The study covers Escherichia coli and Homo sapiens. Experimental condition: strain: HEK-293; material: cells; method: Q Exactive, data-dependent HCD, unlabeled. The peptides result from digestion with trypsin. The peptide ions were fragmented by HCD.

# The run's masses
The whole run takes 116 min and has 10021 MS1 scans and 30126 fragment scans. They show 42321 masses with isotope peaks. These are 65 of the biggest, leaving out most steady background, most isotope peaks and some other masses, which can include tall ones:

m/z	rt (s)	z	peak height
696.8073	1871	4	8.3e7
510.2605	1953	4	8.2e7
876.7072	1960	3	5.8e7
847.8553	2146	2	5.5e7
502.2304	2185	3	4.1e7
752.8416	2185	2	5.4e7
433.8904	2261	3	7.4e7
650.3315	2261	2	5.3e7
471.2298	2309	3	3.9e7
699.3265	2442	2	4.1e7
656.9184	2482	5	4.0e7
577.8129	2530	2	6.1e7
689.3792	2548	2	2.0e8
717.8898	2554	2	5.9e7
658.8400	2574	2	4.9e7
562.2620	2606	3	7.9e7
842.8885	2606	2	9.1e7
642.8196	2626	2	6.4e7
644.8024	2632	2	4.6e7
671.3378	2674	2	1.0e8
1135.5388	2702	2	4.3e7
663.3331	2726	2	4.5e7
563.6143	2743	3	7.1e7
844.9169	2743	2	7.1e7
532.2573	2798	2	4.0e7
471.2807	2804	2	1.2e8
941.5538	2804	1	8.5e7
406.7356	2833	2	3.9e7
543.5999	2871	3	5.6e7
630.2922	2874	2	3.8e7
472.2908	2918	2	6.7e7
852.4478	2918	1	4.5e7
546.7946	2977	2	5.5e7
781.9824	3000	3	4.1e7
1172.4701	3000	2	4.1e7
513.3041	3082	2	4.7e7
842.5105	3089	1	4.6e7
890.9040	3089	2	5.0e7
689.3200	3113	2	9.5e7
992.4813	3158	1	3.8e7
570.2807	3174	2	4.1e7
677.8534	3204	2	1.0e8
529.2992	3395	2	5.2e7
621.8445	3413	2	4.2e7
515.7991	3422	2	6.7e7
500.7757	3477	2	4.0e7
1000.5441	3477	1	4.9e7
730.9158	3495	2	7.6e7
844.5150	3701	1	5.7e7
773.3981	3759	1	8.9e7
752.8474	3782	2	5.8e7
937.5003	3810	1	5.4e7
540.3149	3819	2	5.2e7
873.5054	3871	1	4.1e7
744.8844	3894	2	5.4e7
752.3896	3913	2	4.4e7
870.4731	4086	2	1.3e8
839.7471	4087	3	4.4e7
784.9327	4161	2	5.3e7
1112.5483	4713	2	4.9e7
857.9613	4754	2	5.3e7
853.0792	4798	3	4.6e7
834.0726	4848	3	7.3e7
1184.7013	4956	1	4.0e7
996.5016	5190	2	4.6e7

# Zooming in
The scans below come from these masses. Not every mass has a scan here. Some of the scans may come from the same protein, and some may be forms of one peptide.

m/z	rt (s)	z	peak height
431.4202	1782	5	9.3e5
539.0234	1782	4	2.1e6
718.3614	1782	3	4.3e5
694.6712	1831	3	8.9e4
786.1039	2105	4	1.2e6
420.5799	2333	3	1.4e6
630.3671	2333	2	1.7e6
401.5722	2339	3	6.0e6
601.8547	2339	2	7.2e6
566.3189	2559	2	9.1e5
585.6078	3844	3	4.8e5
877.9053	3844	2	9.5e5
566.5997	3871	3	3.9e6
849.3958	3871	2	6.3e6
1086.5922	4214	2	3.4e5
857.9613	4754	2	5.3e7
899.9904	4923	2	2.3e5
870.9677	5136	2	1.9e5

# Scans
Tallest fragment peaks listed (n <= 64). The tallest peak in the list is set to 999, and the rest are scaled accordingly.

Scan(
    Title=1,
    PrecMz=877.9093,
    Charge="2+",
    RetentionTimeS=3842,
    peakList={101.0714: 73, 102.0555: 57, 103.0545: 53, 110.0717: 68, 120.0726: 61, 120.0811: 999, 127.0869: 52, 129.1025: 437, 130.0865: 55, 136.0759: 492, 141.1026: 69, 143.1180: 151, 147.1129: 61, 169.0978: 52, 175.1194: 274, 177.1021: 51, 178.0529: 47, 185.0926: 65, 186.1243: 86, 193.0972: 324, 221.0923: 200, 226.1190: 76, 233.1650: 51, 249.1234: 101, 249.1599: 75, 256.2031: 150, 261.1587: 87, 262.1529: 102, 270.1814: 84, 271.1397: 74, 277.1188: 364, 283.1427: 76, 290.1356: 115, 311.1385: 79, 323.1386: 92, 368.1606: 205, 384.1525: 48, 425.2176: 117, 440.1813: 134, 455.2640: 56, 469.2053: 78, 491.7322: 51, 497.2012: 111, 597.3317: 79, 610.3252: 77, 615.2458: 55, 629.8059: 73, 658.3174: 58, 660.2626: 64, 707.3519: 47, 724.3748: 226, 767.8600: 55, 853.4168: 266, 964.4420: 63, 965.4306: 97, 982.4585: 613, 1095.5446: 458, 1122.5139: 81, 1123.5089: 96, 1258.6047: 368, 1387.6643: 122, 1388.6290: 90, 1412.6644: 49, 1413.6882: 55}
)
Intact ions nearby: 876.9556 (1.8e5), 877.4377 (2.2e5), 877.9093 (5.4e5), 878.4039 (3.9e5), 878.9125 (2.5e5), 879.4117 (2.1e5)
Fragment assignments: 102.0555 (immonium E); 120.0811 (immonium F); 136.0759 (immonium Y); 175.1194 (y1+); 193.0972 (a2+); 221.0923 (b2+); 249.1234 (int(FE-CO)); 262.1529 (y2+); 277.1188 (int(FE)); 283.1427 (int(YF-CO)); 311.1385 (int(YF)); 368.1606 (b3+); 425.2176 (y3+); 440.1813 (int(YFE)); 469.2053 (a4+); 491.7322 (y7++); 497.2012 (b4+); 610.3252 (y4+); 629.8059 (y9++); 660.2626 (b5+); 707.3519 (y5-NH3+); 724.3748 (y5+); 767.8600 (y11++); 853.4168 (y6+); 964.4420 (y7-H2O+); 965.4306 (y7-NH3+); 982.4585 (y7+); 1095.5446 (y8+); 1258.6047 (y9+); 1387.6643 (y10+)
Top candidate: GYFEYIEENK[Carbamidomethyl]YSR (good, 90%)
Source protein: Heterogeneous nuclear ribonucleoprotein U (HNRNPU, Q00839, Homo sapiens)

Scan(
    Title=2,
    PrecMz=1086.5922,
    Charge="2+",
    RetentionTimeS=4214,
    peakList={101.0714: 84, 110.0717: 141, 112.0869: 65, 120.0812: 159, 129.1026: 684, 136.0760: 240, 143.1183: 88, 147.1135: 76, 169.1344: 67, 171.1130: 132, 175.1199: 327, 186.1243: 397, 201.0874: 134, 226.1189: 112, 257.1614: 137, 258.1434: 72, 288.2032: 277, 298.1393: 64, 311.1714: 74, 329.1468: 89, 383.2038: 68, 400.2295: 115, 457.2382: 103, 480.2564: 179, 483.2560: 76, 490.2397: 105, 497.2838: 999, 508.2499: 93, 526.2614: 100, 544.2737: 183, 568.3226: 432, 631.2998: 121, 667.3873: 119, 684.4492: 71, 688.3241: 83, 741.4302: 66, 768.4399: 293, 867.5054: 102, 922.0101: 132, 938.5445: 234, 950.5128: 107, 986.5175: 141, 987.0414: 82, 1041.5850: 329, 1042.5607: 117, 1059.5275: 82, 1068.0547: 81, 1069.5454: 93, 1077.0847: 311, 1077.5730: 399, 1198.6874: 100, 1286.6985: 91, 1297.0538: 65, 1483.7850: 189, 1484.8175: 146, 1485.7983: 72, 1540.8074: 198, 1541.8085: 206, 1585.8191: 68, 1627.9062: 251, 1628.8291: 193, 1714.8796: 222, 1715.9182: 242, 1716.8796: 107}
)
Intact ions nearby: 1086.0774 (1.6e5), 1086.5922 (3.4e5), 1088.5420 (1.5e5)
Fragment assignments: 112.0869 (immonium R-NH3); 120.0812 (immonium F); 143.1183 (int(AV-CO)); 171.1130 (int(AV)); 175.1199 (y1+); 186.1243 (int(GK)); 201.0874 (b2+); 226.1189 (int(PGA)); 257.1614 (int(AGK)); 329.1468 (b4+); 383.2038 (y4-NH3+); 400.2295 (y4+); 457.2382 (b5+); 480.2564 (y5-NH3+); 497.2838 (y5+); 526.2614 (b6-H2O+); 544.2737 (b6+); 568.3226 (y6+); 631.2998 (b7+); 667.3873 (y7+); 688.3241 (b8+); 768.4399 (y8+); 867.5054 (y9+); 922.0101 (y19++); 938.5445 (y10+); 950.5128 (y20++); 1077.0847 (precursor-H2O++); 1077.5730 (precursor-NH3++); 1198.6874 (y12+); 1585.8191 (b17-H2O+); 1627.9062 (y17+); 1714.8796 (y18+)
Top candidate: EAAGKSSGPTSLFAVTVAPPGAR with an M+1 precursor (good, 90%)
Source protein: Heterogeneous nuclear ribonucleoprotein U (HNRNPU, Q00839, Homo sapiens)

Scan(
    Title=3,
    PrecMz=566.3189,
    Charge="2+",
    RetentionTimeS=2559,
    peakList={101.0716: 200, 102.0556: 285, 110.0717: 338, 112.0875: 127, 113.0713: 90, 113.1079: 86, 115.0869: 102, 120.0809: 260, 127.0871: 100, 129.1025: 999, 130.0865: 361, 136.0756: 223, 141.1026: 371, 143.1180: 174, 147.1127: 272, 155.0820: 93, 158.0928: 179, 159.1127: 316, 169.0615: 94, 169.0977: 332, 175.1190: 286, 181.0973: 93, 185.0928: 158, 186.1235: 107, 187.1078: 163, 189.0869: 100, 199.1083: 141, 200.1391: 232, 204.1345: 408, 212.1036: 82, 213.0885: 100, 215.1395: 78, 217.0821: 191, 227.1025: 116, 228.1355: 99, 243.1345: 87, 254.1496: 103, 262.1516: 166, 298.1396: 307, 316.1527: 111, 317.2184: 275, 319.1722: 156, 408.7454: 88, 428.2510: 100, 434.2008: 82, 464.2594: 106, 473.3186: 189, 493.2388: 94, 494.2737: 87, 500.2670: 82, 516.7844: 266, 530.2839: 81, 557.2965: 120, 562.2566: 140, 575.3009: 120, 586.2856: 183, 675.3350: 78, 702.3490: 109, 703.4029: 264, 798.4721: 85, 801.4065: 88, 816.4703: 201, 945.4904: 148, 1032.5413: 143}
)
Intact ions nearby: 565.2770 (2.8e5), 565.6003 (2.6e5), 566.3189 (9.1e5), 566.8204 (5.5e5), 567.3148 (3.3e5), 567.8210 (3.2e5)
Fragment assignments: 102.0556 (immonium E); 129.1025 (y1-H2O+); 130.0865 (y1-NH3+); 147.1127 (y1+); 159.1127 (a2+); 169.0977 (b2-H2O+); 187.1078 (b2+); 298.1396 (b3-H2O+); 316.1527 (b3+); 408.7454 (y6++); 428.2510 (y3-H2O+); 464.2594 (y7-H2O++); 516.7844 (y8++); 557.2965 (y4-H2O+); 575.3009 (y4+); 703.4029 (y5+); 798.4721 (y6-H2O+); 816.4703 (y6+); 1032.5413 (y8+)
Top candidate: VSELKEE[Carbamidomethyl]LK (speculative, 30%); VSELKEELK[Carbamidomethyl] (speculative, 10%); other (tentative, 60%)
Source protein: Heterogeneous nuclear ribonucleoprotein U (HNRNPU, Q00839, Homo sapiens), if the peptide is right

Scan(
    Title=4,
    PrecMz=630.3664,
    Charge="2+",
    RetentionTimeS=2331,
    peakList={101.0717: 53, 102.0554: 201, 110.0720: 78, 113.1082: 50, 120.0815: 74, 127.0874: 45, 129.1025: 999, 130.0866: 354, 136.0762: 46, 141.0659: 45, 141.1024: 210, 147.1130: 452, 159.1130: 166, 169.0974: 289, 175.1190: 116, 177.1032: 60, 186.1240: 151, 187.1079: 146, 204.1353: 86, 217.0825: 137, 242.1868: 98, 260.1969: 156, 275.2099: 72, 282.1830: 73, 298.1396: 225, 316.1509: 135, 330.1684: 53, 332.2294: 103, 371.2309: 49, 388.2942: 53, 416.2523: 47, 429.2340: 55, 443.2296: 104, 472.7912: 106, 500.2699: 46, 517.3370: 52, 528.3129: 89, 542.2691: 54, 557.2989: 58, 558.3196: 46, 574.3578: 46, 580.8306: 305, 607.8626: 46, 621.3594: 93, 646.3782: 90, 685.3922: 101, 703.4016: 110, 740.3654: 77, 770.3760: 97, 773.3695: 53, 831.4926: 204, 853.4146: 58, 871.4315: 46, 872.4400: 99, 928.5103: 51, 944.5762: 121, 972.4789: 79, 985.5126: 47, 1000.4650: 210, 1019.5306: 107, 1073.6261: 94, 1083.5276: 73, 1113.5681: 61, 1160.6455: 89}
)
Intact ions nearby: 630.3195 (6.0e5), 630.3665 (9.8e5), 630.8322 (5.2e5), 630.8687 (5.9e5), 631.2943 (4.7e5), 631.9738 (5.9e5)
Fragment assignments: 102.0554 (immonium E); 129.1025 (y1-H2O+); 130.0866 (y1-NH3+); 147.1130 (y1+); 159.1130 (a2+); 169.0974 (b2-H2O+); 187.1079 (b2+); 217.0825 (int(SE)); 242.1868 (int(LK)); 275.2099 (y2+); 298.1396 (b3-H2O+); 316.1509 (b3+); 330.1684 (int(SEL)); 371.2309 (int(ELK)); 388.2942 (y3+); 416.2523 (y6++); 429.2340 (b4+); 472.7912 (y7++); 500.2699 (int(ELKE)); 528.3129 (y8-H2O++); 574.3578 (y4+); 580.8306 (y9++); 621.3594 (precursor-H2O++); 685.3922 (y5-H2O+); 703.4016 (y5+); 831.4926 (y6+); 872.4400 (b7+); 944.5762 (y7+); 985.5126 (b8+); 1073.6261 (y8+); 1160.6455 (y9+)
Top candidate: VSELKEE[Carbamidomethyl]LKK (speculative, 30%); VSELKE[Carbamidomethyl]ELKK (speculative, 25%); VSELK[Carbamidomethyl]EELKK (speculative, 15%); other (speculative, 30%)
Source protein: Heterogeneous nuclear ribonucleoprotein U (HNRNPU, Q00839, Homo sapiens), if the peptide is right

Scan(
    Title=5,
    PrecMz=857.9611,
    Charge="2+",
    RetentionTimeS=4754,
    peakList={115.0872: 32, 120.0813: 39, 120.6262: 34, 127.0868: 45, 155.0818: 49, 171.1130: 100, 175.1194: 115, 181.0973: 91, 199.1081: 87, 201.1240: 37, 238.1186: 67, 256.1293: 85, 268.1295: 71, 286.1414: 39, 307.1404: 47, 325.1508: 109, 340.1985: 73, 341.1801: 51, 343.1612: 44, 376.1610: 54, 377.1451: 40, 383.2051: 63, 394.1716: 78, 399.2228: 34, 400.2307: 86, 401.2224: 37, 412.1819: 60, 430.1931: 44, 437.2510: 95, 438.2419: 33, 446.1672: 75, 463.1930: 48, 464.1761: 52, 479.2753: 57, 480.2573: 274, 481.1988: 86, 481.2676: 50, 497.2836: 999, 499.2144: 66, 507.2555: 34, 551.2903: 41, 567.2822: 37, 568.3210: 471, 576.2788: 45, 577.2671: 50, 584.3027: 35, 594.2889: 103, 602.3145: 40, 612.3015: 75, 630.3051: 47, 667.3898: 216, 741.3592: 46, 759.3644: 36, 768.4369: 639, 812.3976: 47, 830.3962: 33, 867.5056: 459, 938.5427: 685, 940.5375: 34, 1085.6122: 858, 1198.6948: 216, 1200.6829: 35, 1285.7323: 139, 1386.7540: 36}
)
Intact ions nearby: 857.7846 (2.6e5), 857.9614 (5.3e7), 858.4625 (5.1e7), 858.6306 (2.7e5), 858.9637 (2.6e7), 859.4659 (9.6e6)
Fragment assignments: 120.0813 (immonium F); 127.0868 (int(GP-CO)); 155.0818 (int(GP)); 171.1130 (int(AV)); 175.1194 (y1+); 181.0973 (int(PT-H2O)); 199.1081 (int(PT)); 201.1240 (int(SL)); 238.1186 (int(GPT-H2O)); 256.1293 (int(GPT)); 268.1295 (int(PTS-H2O)); 286.1414 (int(PTS)); 343.1612 (int(SGPT)); 383.2051 (y4-NH3+); 399.2228 (int(PTSL)); 400.2307 (y4+); 412.1819 (b5-H2O+); 430.1931 (b5+); 480.2573 (y5-NH3+); 497.2836 (y5+); 499.2144 (b6-H2O+); 551.2903 (y6-NH3+); 568.3210 (y6+); 602.3145 (a7+); 612.3015 (b7-H2O+); 630.3051 (b7+); 667.3898 (y7+); 759.3644 (b8-H2O+); 768.4369 (y8+); 867.5056 (y9+); 938.5427 (y10+); 1085.6122 (y11+); 1198.6948 (y12+); 1285.7323 (y13+)
Top candidate: SSGPTSLFAVTVAPPGAR (firm, 99%)
Source protein: Heterogeneous nuclear ribonucleoprotein U (HNRNPU, Q00839, Homo sapiens)

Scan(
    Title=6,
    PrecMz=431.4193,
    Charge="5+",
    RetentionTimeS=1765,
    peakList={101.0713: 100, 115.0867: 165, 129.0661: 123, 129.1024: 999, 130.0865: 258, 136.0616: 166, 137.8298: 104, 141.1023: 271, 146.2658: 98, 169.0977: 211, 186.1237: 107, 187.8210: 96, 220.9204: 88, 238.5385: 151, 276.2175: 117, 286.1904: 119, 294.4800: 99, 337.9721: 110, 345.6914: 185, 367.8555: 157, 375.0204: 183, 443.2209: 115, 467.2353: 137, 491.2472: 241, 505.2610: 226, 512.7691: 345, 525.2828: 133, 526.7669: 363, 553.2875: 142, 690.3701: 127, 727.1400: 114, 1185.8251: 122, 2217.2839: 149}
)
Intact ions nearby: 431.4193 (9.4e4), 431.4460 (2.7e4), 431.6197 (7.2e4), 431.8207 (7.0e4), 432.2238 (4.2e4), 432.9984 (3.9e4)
Fragment assignments: 101.0713 (immonium Q); 129.1024 (y1-H2O+); 130.0865 (y1-NH3+); 345.6914 (y6++); 367.8555 (y11+++); 443.2209 (b5+); 467.2353 (y9++); 491.2472 (b12++); 505.2610 (y4+); 526.7669 (b13++); 690.3701 (y6+)
Top candidate: KAEGGGGGGRPGAPAAGDGKTEQK (good, 90%)
Source protein: Heterogeneous nuclear ribonucleoprotein U (HNRNPU, Q00839, Homo sapiens)

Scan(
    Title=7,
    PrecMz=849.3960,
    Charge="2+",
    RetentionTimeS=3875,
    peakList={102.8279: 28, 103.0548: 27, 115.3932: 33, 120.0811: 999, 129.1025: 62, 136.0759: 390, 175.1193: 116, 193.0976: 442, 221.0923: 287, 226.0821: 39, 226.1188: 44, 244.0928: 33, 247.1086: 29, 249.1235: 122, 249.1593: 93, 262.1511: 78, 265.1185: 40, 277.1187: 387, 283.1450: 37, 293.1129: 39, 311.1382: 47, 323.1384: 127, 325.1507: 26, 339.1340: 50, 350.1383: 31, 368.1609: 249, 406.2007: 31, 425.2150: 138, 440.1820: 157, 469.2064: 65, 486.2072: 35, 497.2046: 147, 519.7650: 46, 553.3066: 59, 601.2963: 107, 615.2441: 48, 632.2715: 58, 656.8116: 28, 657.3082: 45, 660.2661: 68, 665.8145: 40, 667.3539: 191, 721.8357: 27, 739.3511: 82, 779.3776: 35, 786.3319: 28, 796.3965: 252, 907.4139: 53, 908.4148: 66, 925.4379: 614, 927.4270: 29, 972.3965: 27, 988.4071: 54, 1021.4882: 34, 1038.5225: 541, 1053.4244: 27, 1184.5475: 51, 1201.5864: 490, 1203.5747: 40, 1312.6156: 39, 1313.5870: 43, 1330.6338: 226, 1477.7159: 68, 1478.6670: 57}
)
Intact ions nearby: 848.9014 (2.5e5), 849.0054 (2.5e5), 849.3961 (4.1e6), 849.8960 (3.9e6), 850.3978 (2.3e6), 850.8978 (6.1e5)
Relative to scan 1, the neutral mass is about 57.03 Da lighter. Recurring here: scan 1's b2+, b3+, b4+, b5+, y1+, y2+ and y3+. Shifted by that mass: scan 1's y4+ to 553.3066, y5+ to 667.3539, y6+ to 796.3965, y7+ to 925.4379, y8+ to 1038.5225.
Fragment assignments: 120.0811 (immonium F); 136.0759 (immonium Y); 175.1193 (y1+); 193.0976 (a2+); 221.0923 (b2+); 226.0821 (int(EN-H2O)); 244.0928 (int(EN)); 249.1235 (int(FE-CO)); 262.1511 (y2+); 265.1185 (int(EY-CO)); 277.1187 (int(FE)); 283.1450 (int(YF-CO)); 293.1129 (int(EY)); 311.1382 (int(YF)); 368.1609 (b3+); 406.2007 (int(EYI)); 425.2150 (y3+); 440.1820 (int(YFE)); 469.2064 (a4+); 497.2046 (b4+); 519.7650 (y8++); 553.3066 (y4+); 601.2963 (y9++); 632.2715 (a5+); 656.8116 (y10-H2O++); 657.3082 (y10-NH3++); 660.2661 (b5+); 665.8145 (y10++); 667.3539 (y5+); 739.3511 (y11++); 796.3965 (y6+); 908.4148 (y7-NH3+); 925.4379 (y7+); 1021.4882 (y8-NH3+); 1038.5225 (y8+); 1201.5864 (y9+); 1312.6156 (y10-H2O+); 1330.6338 (y10+)
Top candidate: GYFEYIEENKYSR (firm, 99%)
Source protein: Heterogeneous nuclear ribonucleoprotein U (HNRNPU, Q00839, Homo sapiens)

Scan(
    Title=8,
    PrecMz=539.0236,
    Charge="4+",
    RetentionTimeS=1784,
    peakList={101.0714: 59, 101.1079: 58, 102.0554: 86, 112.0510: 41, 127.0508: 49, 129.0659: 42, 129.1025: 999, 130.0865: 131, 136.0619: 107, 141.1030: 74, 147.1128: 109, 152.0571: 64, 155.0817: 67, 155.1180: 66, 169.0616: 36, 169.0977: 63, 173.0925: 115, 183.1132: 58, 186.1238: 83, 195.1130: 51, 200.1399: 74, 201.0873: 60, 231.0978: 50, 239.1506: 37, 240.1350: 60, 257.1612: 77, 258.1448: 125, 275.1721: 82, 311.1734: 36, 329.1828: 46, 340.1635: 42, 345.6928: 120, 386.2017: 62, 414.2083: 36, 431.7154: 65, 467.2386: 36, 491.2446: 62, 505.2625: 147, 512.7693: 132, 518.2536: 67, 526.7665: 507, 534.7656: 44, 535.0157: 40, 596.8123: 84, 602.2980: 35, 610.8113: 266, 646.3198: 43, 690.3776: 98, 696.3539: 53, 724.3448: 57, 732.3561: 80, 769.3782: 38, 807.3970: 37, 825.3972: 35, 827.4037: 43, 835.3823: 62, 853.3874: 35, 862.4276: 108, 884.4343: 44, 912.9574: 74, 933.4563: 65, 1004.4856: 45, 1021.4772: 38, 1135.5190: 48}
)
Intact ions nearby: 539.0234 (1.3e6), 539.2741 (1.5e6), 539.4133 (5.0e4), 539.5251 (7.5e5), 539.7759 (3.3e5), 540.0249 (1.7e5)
Same neutral mass as scan 6, at another charge and at about the same time. The peaks in common include that scan's b12++, b13++, y4+, y6+, y6++ and y9++.
Fragment assignments: 101.0714 (immonium Q); 101.1079 (a1+); 102.0554 (immonium E); 129.0659 (int(GA)); 129.1025 (y1-H2O+); 130.0865 (y1-NH3+); 141.1030 (int(AP-CO)); 147.1128 (y1+); 155.0817 (int(PG)); 169.0977 (int(AP)); 173.0925 (int(AE-CO)); 183.1132 (b2-NH3+); 186.1238 (int(GK)); 200.1399 (b2+); 201.0873 (int(AE)); 231.0978 (int(TE)); 240.1350 (int(APA)); 257.1612 (y2-H2O+); 258.1448 (y2-NH3+); 275.1721 (y2+); 311.1734 (b3-H2O+); 329.1828 (b3+); 345.6928 (y6++); 386.2017 (b4+); 414.2083 (b10++); 431.7154 (y8++); 467.2386 (y9++); 491.2446 (b12++); 505.2625 (y4+); 518.2536 (b13-NH3++); 526.7665 (b13++); 534.7656 (precursor-NH3++++); 535.0157 (precursor-NH3++++ 13C); 602.2980 (b15-NH3++); 610.8113 (b15++); 646.3198 (b16++); 690.3776 (y6+); 732.3561 (b18++); 827.4037 (b10+); 862.4276 (y8+); 884.4343 (y20++); 912.9574 (y21++); 933.4563 (y9+); 1004.4856 (y10+)
Top candidate: KAEGGGGGGRPGAPAAGDGKTEQK (firm, 99%)
Source protein: Heterogeneous nuclear ribonucleoprotein U (HNRNPU, Q00839, Homo sapiens)

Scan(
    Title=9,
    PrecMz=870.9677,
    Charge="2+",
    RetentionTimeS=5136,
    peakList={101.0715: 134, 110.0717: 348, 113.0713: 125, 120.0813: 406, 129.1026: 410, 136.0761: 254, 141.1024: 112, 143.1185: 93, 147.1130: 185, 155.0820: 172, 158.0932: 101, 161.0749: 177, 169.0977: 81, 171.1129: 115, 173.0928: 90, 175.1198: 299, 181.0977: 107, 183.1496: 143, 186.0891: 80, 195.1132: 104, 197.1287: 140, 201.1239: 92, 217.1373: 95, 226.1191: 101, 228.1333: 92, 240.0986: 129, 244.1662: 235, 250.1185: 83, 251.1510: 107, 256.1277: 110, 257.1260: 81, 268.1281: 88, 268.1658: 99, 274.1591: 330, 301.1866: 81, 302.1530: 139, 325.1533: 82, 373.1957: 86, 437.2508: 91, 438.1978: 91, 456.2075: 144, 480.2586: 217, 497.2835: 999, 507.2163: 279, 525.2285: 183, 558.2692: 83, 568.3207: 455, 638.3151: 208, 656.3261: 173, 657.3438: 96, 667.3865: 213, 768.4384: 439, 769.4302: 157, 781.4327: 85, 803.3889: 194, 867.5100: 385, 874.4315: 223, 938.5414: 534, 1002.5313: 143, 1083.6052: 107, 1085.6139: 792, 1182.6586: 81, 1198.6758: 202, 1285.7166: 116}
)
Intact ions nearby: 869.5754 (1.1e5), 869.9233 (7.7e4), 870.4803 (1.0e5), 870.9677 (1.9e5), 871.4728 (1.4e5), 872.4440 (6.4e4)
Relative to scan 5, the neutral mass is about 26.01 Da heavier. Shared peaks include that scan's y6+, y7+, y8+, y9+, y10+, y11+, y12+ and y13+. Moved by the same mass: scan 5's b5+ to 456.2075, b7+ to 656.3261.
Fragment assignments: 120.0813 (immonium F); 141.1024 (int(AP-CO)); 143.1185 (int(AV-CO)); 155.0820 (int(GP)); 158.0932 (y1-NH3+); 169.0977 (int(AP)); 171.1129 (int(AV)); 173.0928 (a2+); 175.1198 (y1+); 195.1132 (int(PP)); 201.1239 (int(SL)); 226.1191 (int(PGA)); 240.0986 (b3-H2O+); 256.1277 (int(GPT)); 268.1658 (int(VAP)); 438.1978 (b5-H2O+); 456.2075 (b5+); 480.2586 (y5-NH3+); 497.2835 (y5+); 525.2285 (b6-H2O+); 568.3207 (y6+); 638.3151 (b7-H2O+); 656.3261 (b7+); 667.3865 (y7+); 768.4384 (y8+); 803.3889 (b8+); 867.5100 (y9+); 874.4315 (b9+); 938.5414 (y10+); 1085.6139 (y11+); 1198.6758 (y12+); 1285.7166 (y13+)
Top candidate: [Delta:H(2)C(2)]-SSGPTSLFAVTVAPPGAR (good, 85%); other (speculative, 15%)
Source protein: Heterogeneous nuclear ribonucleoprotein U (HNRNPU, Q00839, Homo sapiens)

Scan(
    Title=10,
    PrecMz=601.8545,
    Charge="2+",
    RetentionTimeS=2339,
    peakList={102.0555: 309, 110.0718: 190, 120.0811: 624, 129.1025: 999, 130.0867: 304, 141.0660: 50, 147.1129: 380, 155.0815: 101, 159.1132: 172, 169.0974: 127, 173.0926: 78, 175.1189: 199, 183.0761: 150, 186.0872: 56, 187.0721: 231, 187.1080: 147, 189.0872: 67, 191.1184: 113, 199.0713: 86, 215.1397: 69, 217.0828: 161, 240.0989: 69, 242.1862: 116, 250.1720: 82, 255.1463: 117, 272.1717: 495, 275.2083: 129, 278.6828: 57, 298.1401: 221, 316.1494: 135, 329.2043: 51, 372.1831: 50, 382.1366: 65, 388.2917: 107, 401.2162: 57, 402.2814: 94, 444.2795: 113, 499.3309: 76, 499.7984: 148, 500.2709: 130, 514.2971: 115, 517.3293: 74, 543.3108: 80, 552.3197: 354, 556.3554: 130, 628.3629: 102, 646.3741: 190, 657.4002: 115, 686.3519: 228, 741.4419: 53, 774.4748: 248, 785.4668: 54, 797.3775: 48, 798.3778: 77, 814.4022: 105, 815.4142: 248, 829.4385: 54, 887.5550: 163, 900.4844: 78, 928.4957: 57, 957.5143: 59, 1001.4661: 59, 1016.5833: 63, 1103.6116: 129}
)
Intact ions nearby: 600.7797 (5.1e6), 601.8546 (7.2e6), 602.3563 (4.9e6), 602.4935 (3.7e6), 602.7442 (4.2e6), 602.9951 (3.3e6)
Fragment assignments: 102.0555 (immonium E); 129.1025 (y1-H2O+); 130.0867 (y1-NH3+); 147.1129 (y1+); 159.1132 (a2+); 169.0974 (b2-H2O+); 187.1080 (b2+); 275.2083 (y2+); 298.1401 (b3-H2O+); 316.1494 (b3+); 388.2917 (y3+); 444.2795 (y7++); 499.3309 (y4-H2O+); 499.7984 (y8-H2O++); 500.2709 (int(ELKE)); 517.3293 (y4+); 543.3108 (y9-H2O++); 552.3197 (y9++); 628.3629 (y5-H2O+); 646.3741 (y5+); 774.4748 (y6+); 798.3778 (b7-NH3+); 815.4142 (b7+); 887.5550 (y7+); 928.4957 (b8+); 1016.5833 (y8+); 1103.6116 (y9+)
Top candidate: VSELKEELKK (firm, 99%)
Source protein: Heterogeneous nuclear ribonucleoprotein U (HNRNPU, Q00839, Homo sapiens)

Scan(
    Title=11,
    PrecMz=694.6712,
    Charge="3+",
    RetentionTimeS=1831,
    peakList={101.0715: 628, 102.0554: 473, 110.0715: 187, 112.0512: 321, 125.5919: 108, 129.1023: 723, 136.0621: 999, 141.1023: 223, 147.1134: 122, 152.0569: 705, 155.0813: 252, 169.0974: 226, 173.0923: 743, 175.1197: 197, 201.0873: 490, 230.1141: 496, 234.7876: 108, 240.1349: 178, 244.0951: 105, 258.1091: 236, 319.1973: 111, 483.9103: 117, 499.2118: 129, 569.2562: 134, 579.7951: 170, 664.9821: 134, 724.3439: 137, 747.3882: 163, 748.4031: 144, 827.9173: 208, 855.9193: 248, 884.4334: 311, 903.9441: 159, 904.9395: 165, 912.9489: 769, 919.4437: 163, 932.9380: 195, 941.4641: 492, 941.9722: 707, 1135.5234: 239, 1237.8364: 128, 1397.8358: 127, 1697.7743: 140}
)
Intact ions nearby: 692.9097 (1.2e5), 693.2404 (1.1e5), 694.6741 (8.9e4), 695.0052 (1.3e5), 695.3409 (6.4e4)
Fragment assignments: 101.0715 (immonium Q); 102.0554 (immonium E); 129.1023 (y1-H2O+); 147.1134 (y1+); 173.0923 (a2+); 201.0873 (b2+); 230.1141 (a3+); 240.1349 (int(APA)); 244.0951 (int(EGG)); 258.1091 (b3+); 579.7951 (y11++); 747.3882 (y6+); 855.9193 (y18++); 884.4334 (y19++); 903.9441 (y20-H2O++); 912.9489 (y20++); 919.4437 (y8+); 932.9380 (y21-NH3++); 941.4641 (y21++); 941.9722 (y21++ 13C)
Top candidate: AEGGGGGGRPGAPAAGDGK[Carbamidomethyl]TEQK (speculative, 25%); AEGGGGGGRPGAPAAGDGKTE[Carbamidomethyl]QK (speculative, 10%); other (fair, 65%)
Source protein: Heterogeneous nuclear ribonucleoprotein U (HNRNPU, Q00839, Homo sapiens), if the peptide is right

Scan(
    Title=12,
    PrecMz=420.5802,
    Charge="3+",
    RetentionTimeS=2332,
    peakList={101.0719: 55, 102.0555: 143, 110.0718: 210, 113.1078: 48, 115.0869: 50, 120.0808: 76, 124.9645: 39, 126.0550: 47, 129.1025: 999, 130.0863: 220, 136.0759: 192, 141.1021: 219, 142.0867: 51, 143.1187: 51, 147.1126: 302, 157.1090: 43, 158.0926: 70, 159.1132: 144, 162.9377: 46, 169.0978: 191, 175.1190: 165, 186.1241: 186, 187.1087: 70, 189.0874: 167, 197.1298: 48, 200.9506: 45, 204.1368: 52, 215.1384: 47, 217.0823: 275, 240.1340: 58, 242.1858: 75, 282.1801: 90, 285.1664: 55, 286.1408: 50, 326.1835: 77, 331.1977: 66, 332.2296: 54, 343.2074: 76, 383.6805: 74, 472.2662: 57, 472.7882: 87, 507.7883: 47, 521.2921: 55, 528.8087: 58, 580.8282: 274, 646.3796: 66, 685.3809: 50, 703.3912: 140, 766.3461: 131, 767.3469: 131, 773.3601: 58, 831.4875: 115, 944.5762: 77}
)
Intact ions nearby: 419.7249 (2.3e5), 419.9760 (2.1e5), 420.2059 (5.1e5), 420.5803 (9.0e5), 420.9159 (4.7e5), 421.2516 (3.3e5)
Compared with scan 10, this peptide measures about 57.02 Da heavier. The peaks in common include that scan's b2+ and y1+. Moved by the same mass, divided by the ion's charge: scan 10's y2+ to 332.2296, y5+ to 703.3912, y6+ to 831.4875, y7+ to 944.5762, y7++ to 472.7882.
Fragment assignments: 102.0555 (immonium E); 129.1025 (y1-H2O+); 130.0863 (y1-NH3+); 147.1126 (y1+); 159.1132 (a2+); 169.0978 (b2-H2O+); 187.1087 (b2+); 332.2296 (y2+); 472.7882 (y7++); 528.8087 (y8-NH3++); 580.8282 (y9++); 685.3809 (y5-H2O+); 703.3912 (y5+); 831.4875 (y6+); 944.5762 (y7+)
Top candidate: VSELKEELK[Carbamidomethyl]K (fair, 70%); other (speculative, 30%)
Source protein: Heterogeneous nuclear ribonucleoprotein U (HNRNPU, Q00839, Homo sapiens), if the peptide is right

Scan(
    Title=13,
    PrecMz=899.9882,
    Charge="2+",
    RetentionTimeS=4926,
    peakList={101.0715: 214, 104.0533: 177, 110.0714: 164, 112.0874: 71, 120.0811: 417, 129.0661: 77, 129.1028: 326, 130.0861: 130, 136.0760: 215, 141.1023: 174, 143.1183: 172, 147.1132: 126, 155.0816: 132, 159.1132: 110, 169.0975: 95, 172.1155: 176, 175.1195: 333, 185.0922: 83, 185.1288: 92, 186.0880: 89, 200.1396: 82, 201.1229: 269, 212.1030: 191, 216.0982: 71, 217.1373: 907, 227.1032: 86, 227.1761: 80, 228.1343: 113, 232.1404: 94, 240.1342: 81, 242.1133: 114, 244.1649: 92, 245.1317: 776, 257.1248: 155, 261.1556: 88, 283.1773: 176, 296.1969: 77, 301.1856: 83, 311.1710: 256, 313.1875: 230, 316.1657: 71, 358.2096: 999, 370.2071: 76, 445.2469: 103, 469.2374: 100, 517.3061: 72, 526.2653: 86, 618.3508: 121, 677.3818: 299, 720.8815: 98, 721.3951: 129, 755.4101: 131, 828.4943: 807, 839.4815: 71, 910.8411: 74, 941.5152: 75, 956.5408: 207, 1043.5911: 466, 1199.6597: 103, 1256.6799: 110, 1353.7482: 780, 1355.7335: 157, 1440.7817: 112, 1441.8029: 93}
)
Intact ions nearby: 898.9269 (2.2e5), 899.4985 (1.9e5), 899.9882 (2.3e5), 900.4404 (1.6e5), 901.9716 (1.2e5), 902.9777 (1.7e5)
Fragment assignments: none
Top candidate: unassigned

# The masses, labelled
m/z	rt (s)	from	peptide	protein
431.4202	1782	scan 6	KAEGGGGGGRPGAPAAGDGKTEQK	HNRNPU
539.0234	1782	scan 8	KAEGGGGGGRPGAPAAGDGKTEQK	HNRNPU
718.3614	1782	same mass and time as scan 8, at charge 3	KAEGGGGGGRPGAPAAGDGKTEQK	HNRNPU
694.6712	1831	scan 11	AEGGGGGGRPGAPAAGDGK[Carbamidomethyl]TEQK (only a guess)	HNRNPU, if the peptide is right
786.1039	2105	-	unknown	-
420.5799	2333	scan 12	VSELKEELK[Carbamidomethyl]K (uncertain)	HNRNPU, if the peptide is right
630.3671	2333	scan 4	VSELKEE[Carbamidomethyl]LKK (only a guess)	HNRNPU, if the peptide is right
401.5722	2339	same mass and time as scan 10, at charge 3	VSELKEELKK	HNRNPU
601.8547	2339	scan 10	VSELKEELKK	HNRNPU
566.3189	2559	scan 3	VSELKEE[Carbamidomethyl]LK (only a guess)	HNRNPU, if the peptide is right
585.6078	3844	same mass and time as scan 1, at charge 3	GYFEYIEENK[Carbamidomethyl]YSR	HNRNPU
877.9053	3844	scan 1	GYFEYIEENK[Carbamidomethyl]YSR	HNRNPU
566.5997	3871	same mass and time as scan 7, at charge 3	GYFEYIEENKYSR	HNRNPU
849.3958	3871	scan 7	GYFEYIEENKYSR	HNRNPU
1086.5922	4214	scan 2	EAAGKSSGPTSLFAVTVAPPGAR with an M+1 precursor	HNRNPU
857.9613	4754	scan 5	SSGPTSLFAVTVAPPGAR	HNRNPU
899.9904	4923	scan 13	unknown	-
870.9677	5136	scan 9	[Delta:H(2)C(2)]-SSGPTSLFAVTVAPPGAR	HNRNPU

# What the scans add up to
- Scans 1, 2, 5, 6, 7, 8, 9 and 10: 5 peptides of Heterogeneous nuclear ribonucleoprotein U (HNRNPU, Q00839, Homo sapiens). These scans cover residues 13-22, 182-204, 215-238 and 256-268 of its 825 residues. Scans 3, 4, 11 and 12 may belong here too.